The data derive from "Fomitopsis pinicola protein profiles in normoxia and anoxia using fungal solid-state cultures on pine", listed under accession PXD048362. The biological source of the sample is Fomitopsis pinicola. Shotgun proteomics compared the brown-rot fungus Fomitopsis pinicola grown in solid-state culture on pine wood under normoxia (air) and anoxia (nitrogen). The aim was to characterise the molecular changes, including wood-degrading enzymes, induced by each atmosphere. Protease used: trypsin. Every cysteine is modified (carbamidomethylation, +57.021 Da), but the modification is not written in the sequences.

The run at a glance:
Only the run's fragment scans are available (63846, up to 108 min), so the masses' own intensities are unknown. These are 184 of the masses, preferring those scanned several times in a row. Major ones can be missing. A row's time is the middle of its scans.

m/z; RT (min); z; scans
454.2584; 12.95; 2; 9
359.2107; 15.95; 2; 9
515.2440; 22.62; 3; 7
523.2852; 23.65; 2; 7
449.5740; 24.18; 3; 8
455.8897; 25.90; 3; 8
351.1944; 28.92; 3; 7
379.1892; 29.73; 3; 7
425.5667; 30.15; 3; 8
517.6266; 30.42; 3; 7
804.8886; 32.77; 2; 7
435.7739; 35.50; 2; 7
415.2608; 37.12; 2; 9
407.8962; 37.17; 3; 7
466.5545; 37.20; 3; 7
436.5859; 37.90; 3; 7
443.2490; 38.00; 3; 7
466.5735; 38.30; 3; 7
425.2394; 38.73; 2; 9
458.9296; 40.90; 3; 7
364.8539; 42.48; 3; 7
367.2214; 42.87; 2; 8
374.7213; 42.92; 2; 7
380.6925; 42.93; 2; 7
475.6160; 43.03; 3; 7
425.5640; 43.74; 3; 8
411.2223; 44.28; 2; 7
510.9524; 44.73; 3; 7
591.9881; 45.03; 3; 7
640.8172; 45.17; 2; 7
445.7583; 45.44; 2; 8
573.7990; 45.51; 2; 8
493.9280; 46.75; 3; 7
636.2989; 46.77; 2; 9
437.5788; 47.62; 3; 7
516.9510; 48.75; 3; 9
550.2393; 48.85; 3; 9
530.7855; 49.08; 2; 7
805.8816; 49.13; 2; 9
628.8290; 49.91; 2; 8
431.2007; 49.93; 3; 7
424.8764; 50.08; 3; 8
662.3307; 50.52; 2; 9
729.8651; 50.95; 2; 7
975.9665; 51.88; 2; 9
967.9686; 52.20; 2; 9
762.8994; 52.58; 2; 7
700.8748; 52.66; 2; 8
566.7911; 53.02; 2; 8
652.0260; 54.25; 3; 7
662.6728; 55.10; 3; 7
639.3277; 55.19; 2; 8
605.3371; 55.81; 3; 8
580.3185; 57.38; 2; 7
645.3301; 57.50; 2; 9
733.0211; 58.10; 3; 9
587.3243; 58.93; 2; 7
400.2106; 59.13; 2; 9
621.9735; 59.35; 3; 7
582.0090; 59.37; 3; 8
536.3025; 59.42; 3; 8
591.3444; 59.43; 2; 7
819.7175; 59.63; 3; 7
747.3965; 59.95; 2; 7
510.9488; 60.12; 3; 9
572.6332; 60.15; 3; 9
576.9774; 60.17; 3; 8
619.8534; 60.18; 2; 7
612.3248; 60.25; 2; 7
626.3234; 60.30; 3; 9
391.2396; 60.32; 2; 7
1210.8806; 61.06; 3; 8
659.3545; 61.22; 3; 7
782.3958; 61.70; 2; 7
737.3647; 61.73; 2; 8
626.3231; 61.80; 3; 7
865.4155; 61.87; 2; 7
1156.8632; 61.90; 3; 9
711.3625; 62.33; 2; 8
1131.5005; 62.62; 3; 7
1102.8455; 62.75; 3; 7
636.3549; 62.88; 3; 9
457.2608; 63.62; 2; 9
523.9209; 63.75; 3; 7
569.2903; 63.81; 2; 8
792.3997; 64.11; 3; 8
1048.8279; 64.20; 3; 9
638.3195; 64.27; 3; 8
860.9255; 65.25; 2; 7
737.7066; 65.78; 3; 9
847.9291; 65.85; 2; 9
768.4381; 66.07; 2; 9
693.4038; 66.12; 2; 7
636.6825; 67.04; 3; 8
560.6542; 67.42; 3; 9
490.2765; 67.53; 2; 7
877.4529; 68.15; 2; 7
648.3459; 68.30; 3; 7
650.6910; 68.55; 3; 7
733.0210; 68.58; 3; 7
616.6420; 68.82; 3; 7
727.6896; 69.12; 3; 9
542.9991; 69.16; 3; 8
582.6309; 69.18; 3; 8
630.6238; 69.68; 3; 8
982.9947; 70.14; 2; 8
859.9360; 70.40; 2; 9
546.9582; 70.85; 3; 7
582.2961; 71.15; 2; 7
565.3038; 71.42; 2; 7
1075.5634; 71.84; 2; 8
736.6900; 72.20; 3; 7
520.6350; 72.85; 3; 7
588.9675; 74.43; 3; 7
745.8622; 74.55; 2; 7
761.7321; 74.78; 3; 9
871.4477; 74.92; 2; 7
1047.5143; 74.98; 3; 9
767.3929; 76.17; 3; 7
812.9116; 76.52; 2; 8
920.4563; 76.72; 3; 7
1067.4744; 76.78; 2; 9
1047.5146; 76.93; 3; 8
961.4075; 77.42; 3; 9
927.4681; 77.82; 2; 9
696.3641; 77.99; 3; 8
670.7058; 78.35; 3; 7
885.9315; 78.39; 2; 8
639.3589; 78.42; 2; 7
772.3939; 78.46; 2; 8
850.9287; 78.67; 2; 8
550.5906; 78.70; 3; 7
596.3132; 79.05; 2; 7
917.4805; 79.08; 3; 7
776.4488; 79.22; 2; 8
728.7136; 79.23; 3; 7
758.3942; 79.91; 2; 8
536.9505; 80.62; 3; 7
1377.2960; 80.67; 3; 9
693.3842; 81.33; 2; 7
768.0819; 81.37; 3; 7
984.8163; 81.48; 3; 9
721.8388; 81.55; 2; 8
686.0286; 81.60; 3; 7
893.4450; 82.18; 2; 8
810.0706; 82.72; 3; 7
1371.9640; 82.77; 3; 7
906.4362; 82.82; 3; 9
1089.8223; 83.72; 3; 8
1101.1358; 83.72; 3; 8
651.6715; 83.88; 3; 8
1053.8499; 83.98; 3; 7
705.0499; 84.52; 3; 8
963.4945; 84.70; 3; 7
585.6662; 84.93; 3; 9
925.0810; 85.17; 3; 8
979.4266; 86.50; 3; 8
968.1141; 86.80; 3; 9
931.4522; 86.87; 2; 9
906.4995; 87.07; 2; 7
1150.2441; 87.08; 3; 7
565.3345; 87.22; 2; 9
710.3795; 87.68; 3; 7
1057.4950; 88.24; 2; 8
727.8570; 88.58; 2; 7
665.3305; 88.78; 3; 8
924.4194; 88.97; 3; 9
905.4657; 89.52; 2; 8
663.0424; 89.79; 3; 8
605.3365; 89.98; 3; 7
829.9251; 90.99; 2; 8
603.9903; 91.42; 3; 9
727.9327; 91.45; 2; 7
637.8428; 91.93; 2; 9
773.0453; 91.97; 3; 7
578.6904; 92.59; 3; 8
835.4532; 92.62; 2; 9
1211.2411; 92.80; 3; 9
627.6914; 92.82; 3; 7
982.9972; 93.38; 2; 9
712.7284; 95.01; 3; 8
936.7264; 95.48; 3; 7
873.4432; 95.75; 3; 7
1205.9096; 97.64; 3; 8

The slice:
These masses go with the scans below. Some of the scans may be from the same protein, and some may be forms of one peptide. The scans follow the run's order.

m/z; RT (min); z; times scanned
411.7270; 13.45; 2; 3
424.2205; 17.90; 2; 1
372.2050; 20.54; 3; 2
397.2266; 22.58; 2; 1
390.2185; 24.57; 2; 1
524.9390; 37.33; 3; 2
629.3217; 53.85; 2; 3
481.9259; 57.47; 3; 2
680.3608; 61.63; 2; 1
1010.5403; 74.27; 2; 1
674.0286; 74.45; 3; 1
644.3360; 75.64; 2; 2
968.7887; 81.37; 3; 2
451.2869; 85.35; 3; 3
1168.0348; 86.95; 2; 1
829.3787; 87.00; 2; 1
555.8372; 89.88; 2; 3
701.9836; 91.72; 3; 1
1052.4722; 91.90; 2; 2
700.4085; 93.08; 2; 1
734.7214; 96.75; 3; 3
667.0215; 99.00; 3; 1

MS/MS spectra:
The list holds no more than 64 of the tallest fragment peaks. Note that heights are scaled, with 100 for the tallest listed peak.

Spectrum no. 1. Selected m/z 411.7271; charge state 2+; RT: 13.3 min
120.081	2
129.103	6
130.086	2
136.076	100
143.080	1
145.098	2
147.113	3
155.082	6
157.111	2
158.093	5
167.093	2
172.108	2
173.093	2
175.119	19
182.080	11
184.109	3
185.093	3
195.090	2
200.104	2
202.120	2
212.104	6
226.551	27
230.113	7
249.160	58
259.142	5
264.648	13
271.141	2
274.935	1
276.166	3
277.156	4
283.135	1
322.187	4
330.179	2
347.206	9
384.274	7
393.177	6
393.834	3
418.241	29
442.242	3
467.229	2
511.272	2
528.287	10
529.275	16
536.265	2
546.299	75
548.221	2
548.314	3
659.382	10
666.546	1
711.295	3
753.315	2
Match: YIQAATR (confidence 0.99)
Source protein: Clathrin heavy chain (FOMPIDRAFT_98027, S8FRR9, Fomitopsis schrenkii)
Assigned peaks: 175.119 is y1 | 276.166 is y2 | 347.206 is y3 | 418.241 is y4 | 546.299 is y5 | 659.382 is y6 | 277.156 is b2 | 158.093 is y1-17 | 330.179 is y3-17 | 528.287 is y5-18 | 264.648 is y5-18(2+) | 259.142 is b2-18 | 529.275 is b5-18 | 249.160 is a2 | 143.080 is internal-AA | 145.098 is internal-AT-28 | 155.082 is internal-AT-18 | 172.108 is internal-QA-28 | 173.093 is internal-AT | 200.104 is internal-QA | 271.141 is internal-QAA | 136.076 is Imm-Y

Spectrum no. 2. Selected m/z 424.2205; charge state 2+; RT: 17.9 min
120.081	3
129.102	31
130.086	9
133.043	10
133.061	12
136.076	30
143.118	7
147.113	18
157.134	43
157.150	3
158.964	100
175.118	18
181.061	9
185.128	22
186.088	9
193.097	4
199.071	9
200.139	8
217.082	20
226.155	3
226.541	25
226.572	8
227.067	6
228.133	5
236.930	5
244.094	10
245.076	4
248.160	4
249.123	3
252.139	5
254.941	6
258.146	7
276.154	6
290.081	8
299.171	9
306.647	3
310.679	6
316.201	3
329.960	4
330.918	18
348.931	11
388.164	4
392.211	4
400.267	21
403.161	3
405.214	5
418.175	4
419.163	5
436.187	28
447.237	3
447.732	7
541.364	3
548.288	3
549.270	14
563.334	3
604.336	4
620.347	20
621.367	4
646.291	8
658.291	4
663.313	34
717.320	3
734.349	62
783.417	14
Match: IANLCEK (confidence 0.99)
Source protein: Clathrin heavy chain (FOMPIDRAFT_98027, S8FRR9, Fomitopsis schrenkii)
Assigned peaks: 147.113 is y1 | 276.154 is y2 | 436.187 is y3 | 549.270 is y4 | 663.313 is y5 | 734.349 is y6 | 185.128 is b2 | 299.171 is b3 | 129.102 is y1-18 | 130.086 is y1-17 | 258.146 is y2-18 | 418.175 is y3-18 | 419.163 is y3-17 | 646.291 is y5-17 | 717.320 is y6-17 | 157.134 is a2 | 388.164 is internal-NLC | 133.043 is Imm-C(cam)
Looks chimeric with: DEDQYGYPKR (3+), giving 175.118 is y1 | 245.076 is b2 | 400.267 is y3 | 563.334 is y4 | 620.347 is y5 | 783.417 is y6

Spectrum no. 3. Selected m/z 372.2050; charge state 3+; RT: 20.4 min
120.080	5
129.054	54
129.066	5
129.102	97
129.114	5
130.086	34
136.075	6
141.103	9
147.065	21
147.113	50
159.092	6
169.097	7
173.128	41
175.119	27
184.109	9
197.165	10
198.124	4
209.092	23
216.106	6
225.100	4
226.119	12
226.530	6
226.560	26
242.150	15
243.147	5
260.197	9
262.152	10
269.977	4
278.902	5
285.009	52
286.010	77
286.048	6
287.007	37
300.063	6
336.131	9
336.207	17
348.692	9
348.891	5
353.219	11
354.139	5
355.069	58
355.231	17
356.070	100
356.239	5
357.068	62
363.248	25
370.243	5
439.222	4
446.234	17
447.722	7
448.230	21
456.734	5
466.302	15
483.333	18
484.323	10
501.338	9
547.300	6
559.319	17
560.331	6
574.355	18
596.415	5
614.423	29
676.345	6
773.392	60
Match: VNKPEVWSR (confidence 0.90)
Source protein: Clathrin heavy chain (FOMPIDRAFT_98027, S8FRR9, Fomitopsis schrenkii)
Assigned peaks: 175.119 is y1 | 262.152 is y2 | 448.230 is y3 | 547.300 is y4 | 676.345 is y5 | 773.392 is y6 | 216.106 is y3-17(2+) | 129.114 is Imm-R | 159.092 is Imm-W

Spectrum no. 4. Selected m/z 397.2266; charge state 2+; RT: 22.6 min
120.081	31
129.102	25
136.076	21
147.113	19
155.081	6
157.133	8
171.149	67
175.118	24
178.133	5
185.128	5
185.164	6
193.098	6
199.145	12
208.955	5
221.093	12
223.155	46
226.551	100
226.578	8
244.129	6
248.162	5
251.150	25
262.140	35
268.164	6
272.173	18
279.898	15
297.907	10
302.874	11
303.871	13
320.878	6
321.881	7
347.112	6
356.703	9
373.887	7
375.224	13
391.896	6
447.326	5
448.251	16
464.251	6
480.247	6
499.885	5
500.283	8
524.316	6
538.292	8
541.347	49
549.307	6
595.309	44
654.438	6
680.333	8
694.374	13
Match: VVGYIDK (confidence 0.99)
Source protein: Clathrin heavy chain (FOMPIDRAFT_98027, S8FRR9, Fomitopsis schrenkii)
Assigned peaks: 147.113 is y1 | 262.140 is y2 | 375.224 is y3 | 538.292 is y4 | 595.309 is y5 | 694.374 is y6 | 199.145 is b2 | 129.102 is y1-18 | 244.129 is y2-18 | 171.149 is a2 | 136.076 is Imm-Y

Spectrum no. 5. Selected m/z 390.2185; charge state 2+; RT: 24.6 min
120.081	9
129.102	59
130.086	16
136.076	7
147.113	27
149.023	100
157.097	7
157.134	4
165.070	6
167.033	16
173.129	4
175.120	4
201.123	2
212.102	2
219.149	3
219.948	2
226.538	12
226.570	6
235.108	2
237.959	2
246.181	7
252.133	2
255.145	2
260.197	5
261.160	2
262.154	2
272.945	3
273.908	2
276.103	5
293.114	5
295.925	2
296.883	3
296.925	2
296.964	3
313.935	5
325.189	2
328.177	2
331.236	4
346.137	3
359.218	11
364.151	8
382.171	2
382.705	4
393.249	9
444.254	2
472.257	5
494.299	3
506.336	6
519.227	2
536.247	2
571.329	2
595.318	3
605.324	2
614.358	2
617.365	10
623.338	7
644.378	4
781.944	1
Match: GVEYAIK (confidence 0.98)
Source protein: Clathrin heavy chain (FOMPIDRAFT_98027, S8FRR9, Fomitopsis schrenkii)
Assigned peaks: 147.113 is y1 | 260.197 is y2 | 331.236 is y3 | 494.299 is y4 | 623.338 is y5 | 157.097 is b2 | 130.086 is y1-17 | 605.324 is y5-18 | 129.102 is a2 | 346.137 is internal-EYA-18 | 364.151 is internal-EYA | 136.076 is Imm-Y

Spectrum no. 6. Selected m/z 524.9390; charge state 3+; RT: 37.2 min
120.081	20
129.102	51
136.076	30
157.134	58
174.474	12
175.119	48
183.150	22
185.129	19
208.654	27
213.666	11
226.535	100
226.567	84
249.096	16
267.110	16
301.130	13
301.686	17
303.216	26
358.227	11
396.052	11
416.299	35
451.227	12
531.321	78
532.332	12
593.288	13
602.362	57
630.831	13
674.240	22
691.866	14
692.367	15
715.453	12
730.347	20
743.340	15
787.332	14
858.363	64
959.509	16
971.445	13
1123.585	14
Match: ALEHYEDLADIKR (confidence 0.99)
Source protein: Clathrin heavy chain (FOMPIDRAFT_98027, S8FRR9, Fomitopsis schrenkii)
Assigned peaks: 175.119 is y1 | 303.216 is y2 | 416.299 is y3 | 208.654 is y3(2+) | 531.321 is y4 | 602.362 is y5 | 301.686 is y5(2+) | 715.453 is y6 | 358.227 is y6(2+) | 959.509 is y8 | 185.129 is b2 | 451.227 is b4 | 743.340 is b6 | 858.363 is b7 | 971.445 is b8 | 157.134 is a2 | 249.096 is internal-EH-18 | 267.110 is internal-EH | 301.130 is internal-HY | 136.076 is Imm-Y

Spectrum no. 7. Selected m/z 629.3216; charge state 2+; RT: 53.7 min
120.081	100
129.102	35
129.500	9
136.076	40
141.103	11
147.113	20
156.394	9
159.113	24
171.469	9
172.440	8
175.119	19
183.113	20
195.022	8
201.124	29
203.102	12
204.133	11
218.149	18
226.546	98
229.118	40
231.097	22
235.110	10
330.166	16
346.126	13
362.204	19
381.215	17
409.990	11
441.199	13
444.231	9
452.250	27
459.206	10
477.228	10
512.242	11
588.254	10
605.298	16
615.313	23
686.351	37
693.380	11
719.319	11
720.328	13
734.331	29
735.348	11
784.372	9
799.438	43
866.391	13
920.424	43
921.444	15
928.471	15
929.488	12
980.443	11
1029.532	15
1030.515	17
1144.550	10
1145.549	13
Match: IDTELAYAYAK (confidence 0.99)
Source protein: Clathrin heavy chain (FOMPIDRAFT_98027, S8FRR9, Fomitopsis schrenkii)
Assigned peaks: 147.113 is y1 | 218.149 is y2 | 381.215 is y3 | 452.250 is y4 | 615.313 is y5 | 686.351 is y6 | 799.438 is y7 | 928.471 is y8 | 1029.532 is y9 | 1144.550 is y10 | 229.118 is b2 | 330.166 is b3 | 459.206 is b4 | 129.102 is y1-18 | 441.199 is b4-18 | 201.124 is a2 | 346.126 is internal-DTE | 136.076 is Imm-Y | 1145.549 is y10 iso1

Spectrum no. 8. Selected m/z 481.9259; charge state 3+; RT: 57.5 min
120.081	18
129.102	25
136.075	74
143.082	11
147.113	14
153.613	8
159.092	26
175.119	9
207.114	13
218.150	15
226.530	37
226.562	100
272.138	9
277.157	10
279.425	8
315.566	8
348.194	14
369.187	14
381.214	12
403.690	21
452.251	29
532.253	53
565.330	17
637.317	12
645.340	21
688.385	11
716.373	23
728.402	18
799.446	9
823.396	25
Match: RDPYLAYIAYAK (confidence 0.99)
Source protein: Clathrin heavy chain (FOMPIDRAFT_98027, S8FRR9, Fomitopsis schrenkii)
Assigned peaks: 147.113 is y1 | 218.150 is y2 | 381.214 is y3 | 452.251 is y4 | 565.330 is y5 | 728.402 is y6 | 799.446 is y7 | 272.138 is b2 | 369.187 is b3 | 532.253 is b4 | 645.340 is b5 | 716.373 is b6 | 129.102 is y1-18 | 277.157 is internal-YL | 348.194 is internal-YLA | 136.075 is Imm-Y

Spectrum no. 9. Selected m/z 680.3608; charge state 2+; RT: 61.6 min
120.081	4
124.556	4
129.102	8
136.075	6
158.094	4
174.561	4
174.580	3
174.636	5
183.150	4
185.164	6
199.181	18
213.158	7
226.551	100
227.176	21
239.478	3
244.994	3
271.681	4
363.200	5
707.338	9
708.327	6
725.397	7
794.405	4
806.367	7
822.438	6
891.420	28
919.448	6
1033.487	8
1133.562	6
Match: LILEPSPFSDNK (confidence 0.45); IILEPSPFSDNK (confidence 0.45)
Source protein: Clathrin heavy chain (FOMPIDRAFT_98027, S8FRR9, Fomitopsis schrenkii)
Assigned peaks for the first candidate: 707.338 is y6 | 891.420 is y8 | 1133.562 is y10 | 227.176 is b2 | 129.102 is y1-18 | 199.181 is a2 | 120.081 is Imm-F

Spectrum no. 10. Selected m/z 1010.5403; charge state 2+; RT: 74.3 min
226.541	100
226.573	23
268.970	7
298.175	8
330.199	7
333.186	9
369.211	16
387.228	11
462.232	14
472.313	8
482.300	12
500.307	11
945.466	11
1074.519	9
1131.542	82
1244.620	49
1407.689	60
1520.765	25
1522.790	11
Match: LATTLIYLGENQAAVESAR (confidence 0.99)
Source protein: Clathrin heavy chain (FOMPIDRAFT_98027, S8FRR9, Fomitopsis schrenkii)
Assigned peaks: 333.186 is y3 | 462.232 is y4 | 945.466 is y9 | 1074.519 is y10 | 1131.542 is y11 | 1244.620 is y12 | 1407.689 is y13 | 1520.765 is y14 | 387.228 is b4 | 500.307 is b5 | 369.211 is b4-18 | 482.300 is b5-18 | 472.313 is a5

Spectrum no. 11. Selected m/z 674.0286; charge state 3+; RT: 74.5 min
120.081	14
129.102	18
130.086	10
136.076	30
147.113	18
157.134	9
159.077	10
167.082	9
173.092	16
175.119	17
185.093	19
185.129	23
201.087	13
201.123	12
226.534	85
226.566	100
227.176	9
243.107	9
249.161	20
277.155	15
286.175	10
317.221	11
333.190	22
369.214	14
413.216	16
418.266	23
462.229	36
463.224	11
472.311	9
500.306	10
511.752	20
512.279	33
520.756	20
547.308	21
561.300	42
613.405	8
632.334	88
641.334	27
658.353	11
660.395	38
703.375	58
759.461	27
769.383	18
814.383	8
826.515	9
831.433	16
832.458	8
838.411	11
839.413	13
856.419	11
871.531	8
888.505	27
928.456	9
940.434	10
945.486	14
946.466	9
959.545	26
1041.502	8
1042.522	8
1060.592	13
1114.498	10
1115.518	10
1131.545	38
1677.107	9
Same neutral mass as scan 10, in a different charge state and at about the same time. The peaks in common include that scan's b5, y3, y4, y9 and y11.
Match: LATTLIYLGENQAAVESAR (confidence 0.99)
Source protein: Clathrin heavy chain (FOMPIDRAFT_98027, S8FRR9, Fomitopsis schrenkii)
Assigned peaks: 175.119 is y1 | 333.190 is y3 | 462.229 is y4 | 561.300 is y5 | 632.334 is y6 | 703.375 is y7 | 831.433 is y8 | 945.486 is y9 | 1131.545 is y11 | 185.129 is b2 | 286.175 is b3 | 500.306 is b5 | 928.456 is y9-17 | 1114.498 is y11-17 | 369.214 is b4-18 | 871.531 is b8-18 | 157.134 is a2 | 472.311 is a5 | 136.076 is Imm-Y

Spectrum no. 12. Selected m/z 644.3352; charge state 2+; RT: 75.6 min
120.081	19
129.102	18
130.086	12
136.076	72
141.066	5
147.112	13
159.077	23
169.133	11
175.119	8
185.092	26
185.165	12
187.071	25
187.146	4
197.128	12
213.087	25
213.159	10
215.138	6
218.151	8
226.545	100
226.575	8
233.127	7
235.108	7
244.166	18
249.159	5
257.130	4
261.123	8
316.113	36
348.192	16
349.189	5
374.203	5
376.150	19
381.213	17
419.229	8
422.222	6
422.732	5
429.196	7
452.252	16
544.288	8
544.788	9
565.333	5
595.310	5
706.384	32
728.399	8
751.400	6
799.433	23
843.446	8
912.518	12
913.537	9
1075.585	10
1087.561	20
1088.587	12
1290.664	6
Compared with scan 8, this peptide measures about 156.10 Da lighter. Recurring here: that scan's y1, y2, y3, y4, y5, y6 and y7. Shifted by that mass: that scan's b3 to 213.087 (b2 here), b4 to 376.150 (b3 here).
Match: DPYLAYIAYAK (confidence 0.99)
Source protein: Clathrin heavy chain (FOMPIDRAFT_98027, S8FRR9, Fomitopsis schrenkii)
Assigned peaks: 147.112 is y1 | 218.151 is y2 | 381.213 is y3 | 452.252 is y4 | 565.333 is y5 | 728.399 is y6 | 799.433 is y7 | 912.518 is y8 | 1075.585 is y9 | 213.087 is b2 | 376.150 is b3 | 129.102 is y1-18 | 130.086 is y1-17 | 185.092 is a2 | 348.192 is internal-YLA | 419.229 is internal-AYIA | 136.076 is Imm-Y
Looks chimeric with: DAEIVITTPFHPGYLTR (3+), giving 175.119 is y1 | 187.071 is b2 | 316.113 is b3 | 429.196 is b4 | 706.384 is y6 | 843.446 is b8 | 1087.561 is b10

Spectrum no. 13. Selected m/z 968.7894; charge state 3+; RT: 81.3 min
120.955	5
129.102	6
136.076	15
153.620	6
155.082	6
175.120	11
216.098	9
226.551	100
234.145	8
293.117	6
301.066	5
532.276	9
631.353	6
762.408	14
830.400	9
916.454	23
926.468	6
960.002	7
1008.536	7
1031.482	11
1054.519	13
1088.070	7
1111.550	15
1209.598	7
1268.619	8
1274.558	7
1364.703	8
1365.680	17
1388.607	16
Match: TNPEKGAEFAMQLVNNEDGPMVDIER (confidence 0.90)
Source protein: Clathrin heavy chain (FOMPIDRAFT_98027, S8FRR9, Fomitopsis schrenkii)
Assigned peaks: 175.120 is y1 | 532.276 is y4 | 631.353 is y5 | 916.454 is y8 | 1031.482 is y9 | 1274.558 is y11 | 1388.607 is y12 | 216.098 is b2

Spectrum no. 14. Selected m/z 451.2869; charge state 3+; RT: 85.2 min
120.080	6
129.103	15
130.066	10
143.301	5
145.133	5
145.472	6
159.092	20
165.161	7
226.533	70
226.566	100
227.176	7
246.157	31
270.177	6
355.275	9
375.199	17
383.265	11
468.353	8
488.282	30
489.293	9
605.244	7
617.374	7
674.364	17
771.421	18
Match: LKLILPWLEAR (confidence 0.99)
Source protein: Clathrin heavy chain (FOMPIDRAFT_98027, S8FRR9, Fomitopsis schrenkii)
Assigned peaks: 246.157 is y2 | 375.199 is y3 | 488.282 is y4 | 674.364 is y5 | 771.421 is y6 | 355.275 is b3 | 468.353 is b4 | 159.092 is Imm-W

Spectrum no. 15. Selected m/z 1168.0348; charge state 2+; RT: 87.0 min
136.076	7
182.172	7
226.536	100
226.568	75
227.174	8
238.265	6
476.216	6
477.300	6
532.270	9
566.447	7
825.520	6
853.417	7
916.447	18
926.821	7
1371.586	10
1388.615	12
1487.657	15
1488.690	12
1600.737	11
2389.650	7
Against scan 13, the neutral mass is about 569.29 Da lighter. Recurring here: scan 13's y4, y8 and y12.
Match: GAEFAMQLVNNEDGPMVDIER (confidence 0.90)
Source protein: Clathrin heavy chain (FOMPIDRAFT_98027, S8FRR9, Fomitopsis schrenkii)
Assigned peaks: 532.270 is y4 | 916.447 is y8 | 1388.615 is y12 | 1487.657 is y13 | 1600.737 is y14 | 476.216 is b5 | 1371.586 is y12-17

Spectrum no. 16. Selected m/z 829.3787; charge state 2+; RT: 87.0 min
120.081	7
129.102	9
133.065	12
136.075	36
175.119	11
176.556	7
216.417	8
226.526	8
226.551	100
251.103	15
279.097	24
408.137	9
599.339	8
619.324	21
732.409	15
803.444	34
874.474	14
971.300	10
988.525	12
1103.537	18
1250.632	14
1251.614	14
Match: YDEFDNAALAMIER (confidence 0.99)
Source protein: Clathrin heavy chain (FOMPIDRAFT_98027, S8FRR9, Fomitopsis schrenkii)
Assigned peaks: 175.119 is y1 | 619.324 is y5 | 732.409 is y6 | 803.444 is y7 | 874.474 is y8 | 988.525 is y9 | 1250.632 is y11 | 279.097 is b2 | 408.137 is b3 | 251.103 is a2 | 120.081 is Imm-F | 136.075 is Imm-Y

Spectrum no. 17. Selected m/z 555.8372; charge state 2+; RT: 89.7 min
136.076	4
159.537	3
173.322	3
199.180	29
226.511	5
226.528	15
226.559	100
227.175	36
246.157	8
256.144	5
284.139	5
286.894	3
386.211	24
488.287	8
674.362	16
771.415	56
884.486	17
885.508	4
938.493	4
Relative to scan 14, the neutral mass is about 241.18 Da lighter. Recurring here: that scan's y2, y4, y5 and y6. Moved by the same mass: scan 14's b4 to 227.175 (b2 here).
Match: LILPWLEAR (confidence 0.99)
Source protein: Clathrin heavy chain (FOMPIDRAFT_98027, S8FRR9, Fomitopsis schrenkii)
Assigned peaks: 246.157 is y2 | 488.287 is y4 | 674.362 is y5 | 771.415 is y6 | 386.211 is y6(2+) | 227.175 is b2 | 199.180 is a2 | 256.144 is internal-PW-28 | 284.139 is internal-PW

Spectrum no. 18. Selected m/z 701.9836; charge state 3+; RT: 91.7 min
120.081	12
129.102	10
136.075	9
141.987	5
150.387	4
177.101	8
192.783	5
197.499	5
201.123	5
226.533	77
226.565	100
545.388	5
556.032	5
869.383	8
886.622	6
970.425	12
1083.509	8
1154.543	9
Match: GFCDDELIAITNENSMFK (confidence 0.60)
Source protein: Clathrin heavy chain (FOMPIDRAFT_98027, S8FRR9, Fomitopsis schrenkii), if the peptide is right
Assigned peaks: 869.383 is y7 | 970.425 is y8 | 1083.509 is y9 | 1154.543 is y10 | 129.102 is y1-18 | 177.101 is a2 | 120.081 is Imm-F

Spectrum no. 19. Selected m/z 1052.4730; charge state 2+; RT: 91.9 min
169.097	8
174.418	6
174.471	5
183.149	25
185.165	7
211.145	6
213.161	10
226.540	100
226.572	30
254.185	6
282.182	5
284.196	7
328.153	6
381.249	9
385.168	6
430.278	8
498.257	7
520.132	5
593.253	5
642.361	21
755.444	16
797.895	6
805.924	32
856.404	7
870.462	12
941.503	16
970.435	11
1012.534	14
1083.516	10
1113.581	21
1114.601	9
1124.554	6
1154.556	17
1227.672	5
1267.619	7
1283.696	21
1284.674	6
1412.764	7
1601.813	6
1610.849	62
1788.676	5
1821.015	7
Match: GFCDDELIAITNENSMFK (confidence 0.60)
Source protein: Clathrin heavy chain (FOMPIDRAFT_98027, S8FRR9, Fomitopsis schrenkii), if the peptide is right
Assigned peaks: 970.435 is y8 | 1083.516 is y9 | 1154.556 is y10 | 1267.619 is y11

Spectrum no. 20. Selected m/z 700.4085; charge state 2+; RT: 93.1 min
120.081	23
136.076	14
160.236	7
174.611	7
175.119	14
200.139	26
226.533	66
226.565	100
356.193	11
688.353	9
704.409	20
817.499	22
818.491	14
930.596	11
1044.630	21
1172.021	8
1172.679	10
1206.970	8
Match: NLQNLLMLTAIR (confidence 0.99)
Source protein: Clathrin heavy chain (FOMPIDRAFT_98027, S8FRR9, Fomitopsis schrenkii)
Assigned peaks: 175.119 is y1 | 704.409 is y6 | 817.499 is y7 | 930.596 is y8 | 1044.630 is y9 | 1172.679 is y10 | 356.193 is b3 | 200.139 is a2

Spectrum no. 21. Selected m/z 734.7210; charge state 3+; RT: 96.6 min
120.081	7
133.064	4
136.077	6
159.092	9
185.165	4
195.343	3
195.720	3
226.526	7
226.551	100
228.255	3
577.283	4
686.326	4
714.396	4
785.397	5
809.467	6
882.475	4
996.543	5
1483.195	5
Match: VIVHAAAFPPDWIVNYFSR (confidence 0.60)
Source protein: Clathrin heavy chain (FOMPIDRAFT_98027, S8FRR9, Fomitopsis schrenkii), if the peptide is right
Assigned peaks: 686.326 is y5 | 785.397 is y6 | 809.467 is b8 | 185.165 is a2 | 120.081 is Imm-F | 136.077 is Imm-Y | 159.092 is Imm-W

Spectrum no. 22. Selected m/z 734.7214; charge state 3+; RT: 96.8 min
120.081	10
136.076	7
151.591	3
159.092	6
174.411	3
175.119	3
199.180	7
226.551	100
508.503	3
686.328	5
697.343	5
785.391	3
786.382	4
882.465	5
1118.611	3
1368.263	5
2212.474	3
Match: VIVHAAAFPPDWIVNYFSR (confidence 0.90)
Source protein: Clathrin heavy chain (FOMPIDRAFT_98027, S8FRR9, Fomitopsis schrenkii)
Assigned peaks: 175.119 is y1 | 686.328 is y5 | 785.391 is y6 | 697.343 is y11(2+) | 1118.611 is b11 | 120.081 is Imm-F | 136.076 is Imm-Y | 159.092 is Imm-W

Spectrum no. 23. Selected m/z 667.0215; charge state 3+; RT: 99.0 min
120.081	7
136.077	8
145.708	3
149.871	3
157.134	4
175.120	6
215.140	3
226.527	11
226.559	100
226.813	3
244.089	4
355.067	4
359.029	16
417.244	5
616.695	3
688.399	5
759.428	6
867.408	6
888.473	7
Match: GHFDEVLSLLEAALSLER (confidence 0.90)
Source protein: Clathrin heavy chain (FOMPIDRAFT_98027, S8FRR9, Fomitopsis schrenkii)
Assigned peaks: 175.120 is y1 | 417.244 is y3 | 688.399 is y6 | 759.428 is y7 | 888.473 is y8 | 867.408 is b8-18 | 120.081 is Imm-F

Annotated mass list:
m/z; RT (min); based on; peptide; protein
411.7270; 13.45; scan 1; YIQAATR; Clathrin heavy chain (S8FRR9)
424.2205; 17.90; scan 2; IANLCEK; Clathrin heavy chain (S8FRR9)
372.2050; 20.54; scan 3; VNKPEVWSR; Clathrin heavy chain (S8FRR9)
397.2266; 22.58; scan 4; VVGYIDK; Clathrin heavy chain (S8FRR9)
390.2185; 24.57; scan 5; GVEYAIK; Clathrin heavy chain (S8FRR9)
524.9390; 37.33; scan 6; ALEHYEDLADIKR; Clathrin heavy chain (S8FRR9)
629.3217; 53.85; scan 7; IDTELAYAYAK; Clathrin heavy chain (S8FRR9)
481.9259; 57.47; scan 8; RDPYLAYIAYAK; Clathrin heavy chain (S8FRR9)
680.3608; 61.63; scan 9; LILEPSPFSDNK (I or L uncertain); Clathrin heavy chain (S8FRR9)
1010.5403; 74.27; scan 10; LATTLIYLGENQAAVESAR; Clathrin heavy chain (S8FRR9)
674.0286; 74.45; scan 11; LATTLIYLGENQAAVESAR; Clathrin heavy chain (S8FRR9)
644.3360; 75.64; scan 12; DPYLAYIAYAK; Clathrin heavy chain (S8FRR9)
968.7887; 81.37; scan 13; TNPEKGAEFAMQLVNNEDGPMVDIER; Clathrin heavy chain (S8FRR9)
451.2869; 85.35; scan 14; LKLILPWLEAR; Clathrin heavy chain (S8FRR9)
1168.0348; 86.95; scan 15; GAEFAMQLVNNEDGPMVDIER; Clathrin heavy chain (S8FRR9)
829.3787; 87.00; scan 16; YDEFDNAALAMIER; Clathrin heavy chain (S8FRR9)
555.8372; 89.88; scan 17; LILPWLEAR; Clathrin heavy chain (S8FRR9)
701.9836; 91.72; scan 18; GFCDDELIAITNENSMFK (uncertain); Clathrin heavy chain (S8FRR9), if the peptide is right
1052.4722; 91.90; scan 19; GFCDDELIAITNENSMFK (uncertain); Clathrin heavy chain (S8FRR9), if the peptide is right
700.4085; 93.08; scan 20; NLQNLLMLTAIR; Clathrin heavy chain (S8FRR9)
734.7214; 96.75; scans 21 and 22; VIVHAAAFPPDWIVNYFSR; Clathrin heavy chain (S8FRR9)
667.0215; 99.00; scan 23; GHFDEVLSLLEAALSLER; Clathrin heavy chain (S8FRR9)

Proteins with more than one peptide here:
- Scans 1, 2, 3, 4, 5, 6, 7, 8, 9, 10, 11, 12, 13, 14, 15, 16, 17, 20, 22 and 23: 19 peptides of Clathrin heavy chain (FOMPIDRAFT_98027, S8FRR9, Fomitopsis schrenkii). These scans cover residues 529-554, 619-625, 632-663, 737-743, 861-871, 918-929, 1017-1040, 1046-1052, 1101-1116, 1175-1185, 1233-1251, 1300-1317 and 1374-1387 of its 1686 residues. Scans 18, 19 and 21 may belong here too.